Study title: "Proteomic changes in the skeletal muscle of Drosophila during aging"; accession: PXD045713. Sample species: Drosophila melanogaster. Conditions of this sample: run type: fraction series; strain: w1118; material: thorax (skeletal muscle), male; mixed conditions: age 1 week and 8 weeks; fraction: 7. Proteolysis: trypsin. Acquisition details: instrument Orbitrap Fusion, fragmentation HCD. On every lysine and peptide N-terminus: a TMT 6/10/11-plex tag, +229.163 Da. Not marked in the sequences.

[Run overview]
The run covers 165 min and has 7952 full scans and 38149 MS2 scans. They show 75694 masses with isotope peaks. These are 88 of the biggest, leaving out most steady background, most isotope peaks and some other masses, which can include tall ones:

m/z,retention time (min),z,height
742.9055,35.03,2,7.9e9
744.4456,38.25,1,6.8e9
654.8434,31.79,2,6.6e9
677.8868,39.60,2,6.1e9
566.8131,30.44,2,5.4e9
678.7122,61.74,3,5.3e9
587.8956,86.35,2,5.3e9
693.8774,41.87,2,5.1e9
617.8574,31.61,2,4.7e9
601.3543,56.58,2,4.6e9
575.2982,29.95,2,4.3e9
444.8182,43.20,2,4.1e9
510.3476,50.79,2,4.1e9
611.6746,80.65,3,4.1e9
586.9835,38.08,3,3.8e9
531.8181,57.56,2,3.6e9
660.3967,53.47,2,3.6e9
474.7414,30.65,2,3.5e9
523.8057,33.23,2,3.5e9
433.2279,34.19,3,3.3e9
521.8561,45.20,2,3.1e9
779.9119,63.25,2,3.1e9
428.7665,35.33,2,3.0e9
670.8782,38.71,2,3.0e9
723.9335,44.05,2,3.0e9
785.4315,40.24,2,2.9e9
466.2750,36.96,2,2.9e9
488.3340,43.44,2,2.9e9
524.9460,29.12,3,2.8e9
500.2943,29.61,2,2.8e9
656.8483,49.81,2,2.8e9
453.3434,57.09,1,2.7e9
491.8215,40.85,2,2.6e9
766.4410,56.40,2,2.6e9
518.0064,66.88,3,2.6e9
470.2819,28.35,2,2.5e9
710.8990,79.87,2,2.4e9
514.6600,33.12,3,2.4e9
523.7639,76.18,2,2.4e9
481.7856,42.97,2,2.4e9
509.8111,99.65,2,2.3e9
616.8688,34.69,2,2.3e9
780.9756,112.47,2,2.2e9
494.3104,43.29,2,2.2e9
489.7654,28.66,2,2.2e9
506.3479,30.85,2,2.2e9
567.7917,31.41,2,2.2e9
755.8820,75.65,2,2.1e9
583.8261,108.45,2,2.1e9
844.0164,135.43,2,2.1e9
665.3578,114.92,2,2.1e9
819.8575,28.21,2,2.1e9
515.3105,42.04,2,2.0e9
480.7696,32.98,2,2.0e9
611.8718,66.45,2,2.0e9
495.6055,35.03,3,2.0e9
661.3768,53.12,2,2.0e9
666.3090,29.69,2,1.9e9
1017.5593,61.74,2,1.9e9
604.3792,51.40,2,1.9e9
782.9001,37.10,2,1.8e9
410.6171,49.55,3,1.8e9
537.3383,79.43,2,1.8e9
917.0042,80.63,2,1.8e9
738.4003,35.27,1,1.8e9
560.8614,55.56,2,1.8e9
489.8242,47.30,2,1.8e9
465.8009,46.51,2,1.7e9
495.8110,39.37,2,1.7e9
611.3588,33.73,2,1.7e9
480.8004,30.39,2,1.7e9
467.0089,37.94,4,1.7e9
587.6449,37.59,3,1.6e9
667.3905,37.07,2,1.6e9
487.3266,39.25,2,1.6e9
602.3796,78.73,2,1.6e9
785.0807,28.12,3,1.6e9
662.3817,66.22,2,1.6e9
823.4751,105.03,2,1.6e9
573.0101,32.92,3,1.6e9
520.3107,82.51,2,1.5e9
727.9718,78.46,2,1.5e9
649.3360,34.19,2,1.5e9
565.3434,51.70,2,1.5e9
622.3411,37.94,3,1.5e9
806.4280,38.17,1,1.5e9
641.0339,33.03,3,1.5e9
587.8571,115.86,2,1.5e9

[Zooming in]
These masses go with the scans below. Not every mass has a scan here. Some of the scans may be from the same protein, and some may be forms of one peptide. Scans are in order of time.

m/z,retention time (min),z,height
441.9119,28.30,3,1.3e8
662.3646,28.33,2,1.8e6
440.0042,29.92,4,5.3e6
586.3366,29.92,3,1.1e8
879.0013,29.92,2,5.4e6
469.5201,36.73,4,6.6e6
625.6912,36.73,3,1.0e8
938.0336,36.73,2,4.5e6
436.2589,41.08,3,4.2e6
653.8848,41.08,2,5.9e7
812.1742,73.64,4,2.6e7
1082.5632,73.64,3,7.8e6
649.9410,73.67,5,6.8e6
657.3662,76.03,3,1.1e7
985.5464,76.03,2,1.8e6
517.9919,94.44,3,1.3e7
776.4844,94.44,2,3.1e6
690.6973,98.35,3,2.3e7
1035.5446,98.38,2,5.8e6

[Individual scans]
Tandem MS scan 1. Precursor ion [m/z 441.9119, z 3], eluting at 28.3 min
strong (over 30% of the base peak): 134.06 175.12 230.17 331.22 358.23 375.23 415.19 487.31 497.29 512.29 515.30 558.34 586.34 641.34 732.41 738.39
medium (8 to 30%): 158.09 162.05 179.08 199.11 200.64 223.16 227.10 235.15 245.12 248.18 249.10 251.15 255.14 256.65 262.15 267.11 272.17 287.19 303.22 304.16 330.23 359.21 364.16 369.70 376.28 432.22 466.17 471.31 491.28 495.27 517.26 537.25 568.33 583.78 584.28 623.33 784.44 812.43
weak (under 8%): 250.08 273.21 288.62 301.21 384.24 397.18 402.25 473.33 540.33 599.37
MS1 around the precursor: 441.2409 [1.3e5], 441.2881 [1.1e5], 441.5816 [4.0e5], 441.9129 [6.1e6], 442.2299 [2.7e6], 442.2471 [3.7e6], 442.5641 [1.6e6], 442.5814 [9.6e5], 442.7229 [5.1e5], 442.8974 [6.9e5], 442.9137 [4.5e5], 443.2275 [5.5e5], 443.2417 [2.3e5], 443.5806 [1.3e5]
Putative peptide: TPSAPEHISR - 99%
Source protein: Microtubule-associated protein futsch (futsch, Q9W596)
Ion assignments:
b1: 331.22
b3: 515.30
y1: 175.12
y4: 512.29
intact tag: 230.17
b4: 586.34
y3: 375.23
a4: 558.34
y5: 641.34
b3-H2O: 497.29
y6: 738.39
a3: 487.31
y4++: 256.65
y2: 262.15
HI-CO internal: 223.16
y1-NH3: 158.09
a1: 303.22
HI internal: 251.15
EH-H2O internal: 249.10
PEH internal: 364.16
PE-CO internal: 199.11
EH internal: 267.11
y5-H2O: 623.33
PE internal: 227.10
b6: 812.43
y2-NH3: 245.12
a6: 784.44
b4-H2O: 568.33
y4-NH3: 495.27
y6++: 369.70

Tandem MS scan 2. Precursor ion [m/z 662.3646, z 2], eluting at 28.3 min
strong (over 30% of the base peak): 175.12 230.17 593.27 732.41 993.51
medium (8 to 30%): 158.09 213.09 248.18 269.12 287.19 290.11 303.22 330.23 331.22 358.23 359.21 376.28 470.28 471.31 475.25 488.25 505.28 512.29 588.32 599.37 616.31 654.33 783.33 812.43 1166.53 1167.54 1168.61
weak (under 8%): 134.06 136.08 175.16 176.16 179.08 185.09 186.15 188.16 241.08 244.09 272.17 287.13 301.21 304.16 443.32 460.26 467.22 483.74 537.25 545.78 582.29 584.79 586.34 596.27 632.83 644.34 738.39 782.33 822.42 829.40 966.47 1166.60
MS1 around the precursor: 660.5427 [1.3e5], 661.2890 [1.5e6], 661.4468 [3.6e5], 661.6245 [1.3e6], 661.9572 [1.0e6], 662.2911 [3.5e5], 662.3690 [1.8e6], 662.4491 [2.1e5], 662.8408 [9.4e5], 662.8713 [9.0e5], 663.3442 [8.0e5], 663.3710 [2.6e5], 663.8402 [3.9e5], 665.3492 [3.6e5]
The same neutral mass as scan 1, in a different charge state and at about the same time. The peaks in common include that scan's b1, b4, b6, y1, y4 and y6.
Putative peptide: TPSAPEHISR - 95%
Source protein: Microtubule-associated protein futsch (futsch, Q9W596)
Ion assignments:
intact tag: 230.17
y1: 175.12
y9: 993.51
b1: 331.22
y9-H2O++: 488.25
b6: 812.43
a1: 303.22
y4: 512.29
y1-NH3: 158.09
b7++: 475.25
b4: 586.34
y6: 738.39
EHIS internal: 467.22

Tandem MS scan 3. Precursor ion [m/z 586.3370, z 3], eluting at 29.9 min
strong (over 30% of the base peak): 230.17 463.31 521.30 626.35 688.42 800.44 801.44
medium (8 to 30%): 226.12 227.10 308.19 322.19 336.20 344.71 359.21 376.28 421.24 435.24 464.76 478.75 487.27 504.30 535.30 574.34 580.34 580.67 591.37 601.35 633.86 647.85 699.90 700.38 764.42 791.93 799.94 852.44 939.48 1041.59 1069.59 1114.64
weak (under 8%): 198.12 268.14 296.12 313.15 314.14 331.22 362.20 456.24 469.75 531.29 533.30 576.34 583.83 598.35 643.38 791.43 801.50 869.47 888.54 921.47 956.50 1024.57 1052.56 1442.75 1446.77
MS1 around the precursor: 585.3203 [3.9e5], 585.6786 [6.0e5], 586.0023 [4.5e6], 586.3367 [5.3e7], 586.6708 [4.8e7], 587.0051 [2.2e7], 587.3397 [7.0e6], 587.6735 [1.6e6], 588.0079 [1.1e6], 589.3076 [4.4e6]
Putative peptide: EQRPESLPQSK - 99%
Source protein: Microtubule-associated protein futsch (futsch, Q9W596)
Ion assignments:
y4: 688.42
y2: 463.31
intact tag: 230.17
b3-NH3: 626.35
y4++: 344.71
y3: 591.37
b6++: 478.75
b5++: 435.24
b1: 359.21
y1: 376.28
b3++: 322.19
y10++: 699.90
b6-NH3: 939.48
a7: 1041.59
b7++: 535.30
PQ internal: 226.12
precursor-NH3+++: 580.67
b9++: 647.85
y3-NH3: 574.34
b2: 487.27
y4-NH3++: 336.20
b5-NH3: 852.44
b7: 1069.59
PE internal: 227.10
y8: 1114.64
precursor-H2O+++: 580.34
a1: 331.22
b8++: 583.83
y6: 888.54
PES-H2O internal: 296.12
b7-NH3: 1052.56
b4-NH3++: 362.20
PES internal: 314.14
b3: 643.38
y5: 801.50
b6-H2O++: 469.75
b6: 956.50
PQ-CO internal: 198.12
b5: 869.47
PQS internal: 313.15

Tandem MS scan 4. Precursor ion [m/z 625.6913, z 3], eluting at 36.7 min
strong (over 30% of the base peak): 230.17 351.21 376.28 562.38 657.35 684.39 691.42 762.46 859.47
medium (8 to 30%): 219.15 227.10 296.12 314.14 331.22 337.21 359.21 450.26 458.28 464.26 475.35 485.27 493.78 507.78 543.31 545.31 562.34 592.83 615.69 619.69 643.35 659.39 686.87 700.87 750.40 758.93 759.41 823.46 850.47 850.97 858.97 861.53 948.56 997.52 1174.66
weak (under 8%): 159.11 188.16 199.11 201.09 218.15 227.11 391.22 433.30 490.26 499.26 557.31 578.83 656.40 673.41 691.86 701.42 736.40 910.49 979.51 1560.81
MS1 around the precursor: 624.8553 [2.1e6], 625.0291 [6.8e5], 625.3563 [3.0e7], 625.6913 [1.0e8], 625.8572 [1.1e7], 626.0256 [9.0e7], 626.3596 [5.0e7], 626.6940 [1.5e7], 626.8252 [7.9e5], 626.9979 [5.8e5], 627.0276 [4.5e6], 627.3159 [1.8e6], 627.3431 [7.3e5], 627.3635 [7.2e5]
Putative peptide: EVSRPESVAESVK - 99%
Source protein: Microtubule-associated protein futsch (futsch, Q9W596)
Ion assignments:
intact tag: 230.17
y1: 376.28
y3: 562.38
b4-NH3: 684.39
y5: 762.46
y4: 691.42
b4++: 351.21
b10++: 657.35
b1: 359.21
b6++: 464.26
y2: 475.35
b11++: 700.87
b2: 458.28
precursor-H2O+++: 619.69
y12++: 758.93
PE internal: 227.10
PES-H2O internal: 296.12
b9++: 592.83
y7: 948.56
b3: 545.31
a1: 331.22
y9: 1174.66
b7++: 507.78
PES internal: 314.14
b7-NH3: 997.52
b12++: 750.40
y6: 861.53
b8++: 557.31
b7-NH3++: 499.26
b11-H2O++: 691.86
b5-NH3++: 391.22
b6-NH3: 910.49
y4-H2O: 673.41
y9-H2O++: 578.83
PE-CO internal: 199.11
AE internal: 201.09
b4: 701.42

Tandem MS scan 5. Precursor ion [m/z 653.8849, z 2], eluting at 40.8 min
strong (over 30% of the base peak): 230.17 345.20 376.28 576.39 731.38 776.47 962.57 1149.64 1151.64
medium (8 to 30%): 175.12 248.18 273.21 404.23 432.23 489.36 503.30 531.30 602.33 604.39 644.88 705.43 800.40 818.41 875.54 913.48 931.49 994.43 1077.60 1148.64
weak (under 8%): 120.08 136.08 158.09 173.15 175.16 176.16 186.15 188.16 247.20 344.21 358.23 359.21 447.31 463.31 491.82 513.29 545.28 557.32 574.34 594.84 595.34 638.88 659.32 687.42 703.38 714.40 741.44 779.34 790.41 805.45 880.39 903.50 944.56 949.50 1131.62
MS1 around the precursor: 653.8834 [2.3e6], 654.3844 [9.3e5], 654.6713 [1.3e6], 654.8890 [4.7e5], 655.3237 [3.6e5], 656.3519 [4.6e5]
Putative peptide: DSVAESIK - 99%
Source protein: Microtubule-associated protein futsch (futsch, Q9W596)
Ion assignments:
intact tag: 230.17
b1: 345.20
y1: 376.28
y7: 962.57
y3: 576.39
b5: 731.38
y5: 776.47
b6: 818.41
b2: 432.23
y2: 489.36
b3: 531.30
b4: 602.33
y4: 705.43
a3: 503.30
b7: 931.49
precursor-H2O++: 644.88
y6: 875.54
b6-H2O: 800.40
a2: 404.23
b7-H2O: 913.48
a4: 574.34
a5: 703.38
a7: 903.50
a6: 790.41
y7-H2O: 944.56
b3-H2O: 513.29
y4-H2O: 687.42
y4-H2O++: 344.21

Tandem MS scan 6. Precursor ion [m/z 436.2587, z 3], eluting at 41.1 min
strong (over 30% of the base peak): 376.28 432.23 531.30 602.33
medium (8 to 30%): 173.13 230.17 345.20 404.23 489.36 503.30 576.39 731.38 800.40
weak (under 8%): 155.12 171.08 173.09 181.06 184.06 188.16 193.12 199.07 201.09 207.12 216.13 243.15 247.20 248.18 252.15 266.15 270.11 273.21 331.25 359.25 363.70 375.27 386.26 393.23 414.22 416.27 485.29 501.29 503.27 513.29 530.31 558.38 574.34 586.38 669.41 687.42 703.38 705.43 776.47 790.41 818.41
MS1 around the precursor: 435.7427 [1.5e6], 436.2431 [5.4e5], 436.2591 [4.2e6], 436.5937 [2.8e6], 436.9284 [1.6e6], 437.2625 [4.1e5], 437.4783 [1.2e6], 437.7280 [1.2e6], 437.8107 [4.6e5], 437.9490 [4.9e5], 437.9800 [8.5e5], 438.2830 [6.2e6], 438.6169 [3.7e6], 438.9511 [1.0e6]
The same neutral mass as scan 5, at another charge and at about the same time. The peaks in common include that scan's b4, b5, b6, y1, y2, y3, y4 and y5.
Putative peptide: DSVAESIK - 99%
Source protein: Microtubule-associated protein futsch (futsch, Q9W596)
Ion assignments:
y1: 376.28
b3: 531.30
b2: 432.23
b4: 602.33
a3: 503.30
y3: 576.39
y2: 489.36
b5: 731.38
intact tag: 230.17
b1: 345.20
a2: 404.23
b6-H2O: 800.40
a4: 574.34
a5: 703.38
y4-H2O: 687.42
y4: 705.43
b6: 818.41
b3-H2O: 513.29
b2-H2O: 414.22
AE internal: 201.09
a6: 790.41
AE-CO internal: 173.09
y1-NH3: 359.25
y3-H2O: 558.38
y5: 776.47

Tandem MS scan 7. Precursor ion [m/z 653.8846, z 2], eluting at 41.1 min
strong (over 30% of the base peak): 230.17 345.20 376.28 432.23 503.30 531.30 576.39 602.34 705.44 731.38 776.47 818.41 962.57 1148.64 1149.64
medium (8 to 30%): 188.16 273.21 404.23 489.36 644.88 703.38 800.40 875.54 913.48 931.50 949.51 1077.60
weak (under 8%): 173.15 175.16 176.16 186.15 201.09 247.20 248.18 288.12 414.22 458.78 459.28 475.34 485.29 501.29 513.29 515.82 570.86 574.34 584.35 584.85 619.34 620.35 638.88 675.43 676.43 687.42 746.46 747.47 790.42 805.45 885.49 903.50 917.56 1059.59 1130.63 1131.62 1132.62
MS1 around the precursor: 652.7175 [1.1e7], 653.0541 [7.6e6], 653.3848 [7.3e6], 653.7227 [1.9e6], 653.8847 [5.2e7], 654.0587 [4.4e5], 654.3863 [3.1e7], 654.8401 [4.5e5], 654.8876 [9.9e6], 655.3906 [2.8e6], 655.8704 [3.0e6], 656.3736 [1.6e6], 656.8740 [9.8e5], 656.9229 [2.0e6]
The same neutral mass as scan 6, at another charge and at about the same time. Recurring here: that scan's b4, b5, b6, y1, y2, y3, y4 and y5.
Putative peptide: DSVAESIK - 99%
Source protein: Microtubule-associated protein futsch (futsch, Q9W596)
Ion assignments:
intact tag: 230.17
y1: 376.28
b5: 731.38
b1: 345.20
y3: 576.39
b2: 432.23
b6: 818.41
y5: 776.47
b3: 531.30
b4: 602.34
y7: 962.57
a3: 503.30
y4: 705.44
y2: 489.36
precursor-H2O++: 644.88
a2: 404.23
b7: 931.50
b6-H2O: 800.40
y6: 875.54
a5: 703.38
b7-H2O: 913.48
a6: 790.42
a7: 903.50
a4: 574.34
b3-H2O: 513.29
y4-H2O: 687.42
b2-H2O: 414.22
AE internal: 201.09
AES internal: 288.12

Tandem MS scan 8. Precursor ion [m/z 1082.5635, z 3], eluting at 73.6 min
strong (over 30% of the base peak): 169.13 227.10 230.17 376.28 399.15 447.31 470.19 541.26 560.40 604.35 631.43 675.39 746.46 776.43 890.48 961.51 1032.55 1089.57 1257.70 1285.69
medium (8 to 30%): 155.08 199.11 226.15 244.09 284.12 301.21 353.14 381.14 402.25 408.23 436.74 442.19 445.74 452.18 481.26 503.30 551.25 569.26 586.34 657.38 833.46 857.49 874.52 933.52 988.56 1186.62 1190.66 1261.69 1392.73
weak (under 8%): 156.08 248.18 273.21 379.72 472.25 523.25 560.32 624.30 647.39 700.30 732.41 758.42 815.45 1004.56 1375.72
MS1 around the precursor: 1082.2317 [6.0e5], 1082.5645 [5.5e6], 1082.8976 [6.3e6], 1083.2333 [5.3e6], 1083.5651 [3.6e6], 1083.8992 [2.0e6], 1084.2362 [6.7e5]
Putative peptide: ATTTATGGAAGPVPEGDAVMATTNQDALAK - 99%
Source protein: Microtubule-associated protein futsch (futsch, Q9W596)
Ion assignments:
b11: 1089.57
b9: 961.51
b10: 1032.55
y2: 447.31
y1: 376.28
y4: 631.43
PEGD internal: 399.15
b8: 890.48
b13: 1285.69
b5: 675.39
PEGDA internal: 470.19
intact tag: 230.17
y3: 560.40
b6: 776.43
y5: 746.46
b4: 604.35
a13: 1257.70
PE internal: 227.10
y7: 988.56
y9: 1190.66
y10: 1261.69
PEGDAV internal: 569.26
y11: 1392.73
a9: 933.52
b7: 833.46
y6: 874.52
b3: 503.30
PEG internal: 284.12
b2: 402.25
b1: 301.21
PE-CO internal: 199.11
GP internal: 155.08
b4-H2O: 586.34
b12: 1186.62
b5-H2O: 657.38
QD internal: 244.09
y6-NH3: 857.49
a5: 647.39
a10: 1004.56
b7-H2O: 815.45
b6-H2O: 758.42
y11-NH3: 1375.72
a1: 273.21

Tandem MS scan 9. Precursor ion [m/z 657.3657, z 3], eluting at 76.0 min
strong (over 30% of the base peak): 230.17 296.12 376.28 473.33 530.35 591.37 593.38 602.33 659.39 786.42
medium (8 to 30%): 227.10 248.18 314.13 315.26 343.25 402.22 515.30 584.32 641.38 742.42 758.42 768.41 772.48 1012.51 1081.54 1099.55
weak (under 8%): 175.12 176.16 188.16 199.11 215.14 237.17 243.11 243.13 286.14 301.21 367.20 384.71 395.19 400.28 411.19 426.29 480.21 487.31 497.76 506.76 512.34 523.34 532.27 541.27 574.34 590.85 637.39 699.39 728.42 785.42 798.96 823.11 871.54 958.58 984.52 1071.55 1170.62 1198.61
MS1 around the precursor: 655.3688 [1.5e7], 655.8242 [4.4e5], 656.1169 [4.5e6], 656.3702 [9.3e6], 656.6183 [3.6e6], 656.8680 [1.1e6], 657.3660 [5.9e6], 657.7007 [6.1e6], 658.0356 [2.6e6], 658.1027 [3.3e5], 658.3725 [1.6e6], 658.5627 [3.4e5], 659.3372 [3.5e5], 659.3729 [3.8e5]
Putative peptide: GDISPSPESVLEGPK - 99%
Source protein: Microtubule-associated protein futsch (futsch, Q9W596)
Ion assignments:
b6: 786.42
y3: 530.35
b4: 602.33
y2: 473.33
SPE-H2O internal: 296.12
y4: 659.39
intact tag: 230.17
y1: 376.28
y5: 772.48
b9-H2O: 1081.54
b6-H2O: 768.41
PE internal: 227.10
b3: 515.30
b2: 402.22
a6: 758.42
SPE internal: 314.13
b4-H2O: 584.32
y4-H2O: 641.38
b9: 1099.55
b8: 1012.51
PE-CO internal: 199.11
y2++: 237.17
b10: 1198.61
LE internal: 243.13
a4: 574.34
PSPE internal: 411.19
LE-CO internal: 215.14
y3-H2O: 512.34
y7: 958.58
b5: 699.39
a3: 487.31
y6: 871.54
a9: 1071.55
a8: 984.52
a10: 1170.62

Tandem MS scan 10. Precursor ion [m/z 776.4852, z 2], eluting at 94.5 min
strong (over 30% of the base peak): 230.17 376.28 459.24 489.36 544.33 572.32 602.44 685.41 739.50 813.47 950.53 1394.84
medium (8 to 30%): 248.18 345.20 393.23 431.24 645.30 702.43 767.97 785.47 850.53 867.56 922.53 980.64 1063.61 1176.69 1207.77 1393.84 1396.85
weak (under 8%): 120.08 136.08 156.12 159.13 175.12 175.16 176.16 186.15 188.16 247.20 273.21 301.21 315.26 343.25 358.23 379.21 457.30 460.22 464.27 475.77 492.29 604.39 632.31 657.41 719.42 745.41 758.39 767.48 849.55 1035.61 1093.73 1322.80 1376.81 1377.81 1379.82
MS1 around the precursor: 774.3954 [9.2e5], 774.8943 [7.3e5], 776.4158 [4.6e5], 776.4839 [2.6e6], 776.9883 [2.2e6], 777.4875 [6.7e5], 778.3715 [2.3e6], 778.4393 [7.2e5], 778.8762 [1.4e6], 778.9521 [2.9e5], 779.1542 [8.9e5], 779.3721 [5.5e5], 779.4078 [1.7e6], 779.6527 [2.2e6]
Putative peptide: DNILQHLLK - 99%
Source protein: Microtubule-associated protein futsch (futsch, Q9W596)
Ion assignments:
intact tag: 230.17
y1: 376.28
b5: 813.47
y2: 489.36
b4: 685.41
y4: 739.50
b2: 459.24
b3: 572.32
b6: 950.53
a3: 544.33
y3: 602.44
b1: 345.20
y6: 980.64
b7: 1063.61
y5: 867.56
precursor-NH3++: 767.97
a6: 922.53
a5: 785.47
b8: 1176.69
y8: 1207.77
y5-NH3: 850.53
a2: 431.24
a4: 657.41
b6++: 475.77
LQH internal: 379.21
a7: 1035.61
precursor-H2O++: 767.48
y7: 1093.73
ILQH internal: 492.29
y8++: 604.39

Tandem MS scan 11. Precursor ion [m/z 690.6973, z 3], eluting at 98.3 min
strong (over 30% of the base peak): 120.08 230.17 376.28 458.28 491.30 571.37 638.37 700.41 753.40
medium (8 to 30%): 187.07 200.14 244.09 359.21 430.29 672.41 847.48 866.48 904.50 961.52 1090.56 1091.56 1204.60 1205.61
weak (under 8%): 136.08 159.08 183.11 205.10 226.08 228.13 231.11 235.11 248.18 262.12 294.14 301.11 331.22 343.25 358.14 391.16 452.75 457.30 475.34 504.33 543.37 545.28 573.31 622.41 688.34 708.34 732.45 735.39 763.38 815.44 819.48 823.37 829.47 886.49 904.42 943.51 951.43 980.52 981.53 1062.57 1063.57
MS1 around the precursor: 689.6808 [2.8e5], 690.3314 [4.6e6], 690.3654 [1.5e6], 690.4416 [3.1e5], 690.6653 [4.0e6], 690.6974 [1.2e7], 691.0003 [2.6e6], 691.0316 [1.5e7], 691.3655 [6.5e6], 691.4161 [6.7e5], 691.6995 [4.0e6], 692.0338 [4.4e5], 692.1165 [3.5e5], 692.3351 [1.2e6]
Putative peptide: EVIEFGGENIDFDK - 99%
Source protein: GEO08380p1 (RPA3, Q9VYW3)
Ion assignments:
b4: 700.41
y1: 376.28
y4: 753.40
y3: 638.37
b2: 458.28
intact tag: 230.17
b3: 571.37
y2: 491.30
F immonium: 120.08
b5: 847.48
b1: 359.21
b6: 904.50
b7: 961.52
y7-H2O: 1091.56
b8: 1090.56
EN internal: 244.09
y9-H2O: 1205.61
GE internal: 187.07
b9: 1204.60
NI-CO internal: 200.14
a4: 672.41
a2: 430.29
y5: 866.48
EN-H2O internal: 226.08
a5: 819.48
a3: 543.37
EFGG internal: 391.16
a8 iso1: 1063.57
a8: 1062.57
y4-H2O: 735.39
a1: 331.22
GEN internal: 301.11
FG internal: 205.10
FGG internal: 262.12
GGEN internal: 358.14
b6-H2O: 886.49
b5-H2O: 829.47
NI internal: 228.13
y6 iso1: 981.53
GE-CO internal: 159.08
y6: 980.52
b7-H2O: 943.51

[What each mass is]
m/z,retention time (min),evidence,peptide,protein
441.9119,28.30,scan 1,TPSAPEHISR,futsch
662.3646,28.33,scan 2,TPSAPEHISR,futsch
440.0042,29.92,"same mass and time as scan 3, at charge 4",EQRPESLPQSK,futsch
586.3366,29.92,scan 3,EQRPESLPQSK,futsch
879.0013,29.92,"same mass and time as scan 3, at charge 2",EQRPESLPQSK,futsch
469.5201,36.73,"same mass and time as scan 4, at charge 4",EVSRPESVAESVK,futsch
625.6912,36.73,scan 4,EVSRPESVAESVK,futsch
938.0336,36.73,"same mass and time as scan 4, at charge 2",EVSRPESVAESVK,futsch
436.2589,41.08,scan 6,DSVAESIK,futsch
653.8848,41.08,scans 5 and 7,DSVAESIK,futsch
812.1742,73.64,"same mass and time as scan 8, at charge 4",ATTTATGGAAGPVPEGDAVMATTNQDALAK,futsch
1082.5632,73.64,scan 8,ATTTATGGAAGPVPEGDAVMATTNQDALAK,futsch
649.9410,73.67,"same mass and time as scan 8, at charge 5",ATTTATGGAAGPVPEGDAVMATTNQDALAK,futsch
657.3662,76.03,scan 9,GDISPSPESVLEGPK,futsch
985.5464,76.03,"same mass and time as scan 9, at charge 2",GDISPSPESVLEGPK,futsch
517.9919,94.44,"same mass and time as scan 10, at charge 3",DNILQHLLK,futsch
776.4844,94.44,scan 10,DNILQHLLK,futsch
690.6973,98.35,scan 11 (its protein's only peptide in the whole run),EVIEFGGENIDFDK,RPA3 (rests on one peptide)
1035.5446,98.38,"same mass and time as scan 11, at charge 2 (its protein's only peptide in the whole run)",EVIEFGGENIDFDK,RPA3 (rests on one peptide)

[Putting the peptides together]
- Scans 1, 2, 3, 4, 5, 6, 7, 8, 9 and 10: 7 peptides of Microtubule-associated protein futsch (futsch, Q9W596). These scans cover residues 7-36, 133-141, 2409-2421, 2722-2731, 2930-2944, 3193-3200 and 3360-3370 of its 5495 residues.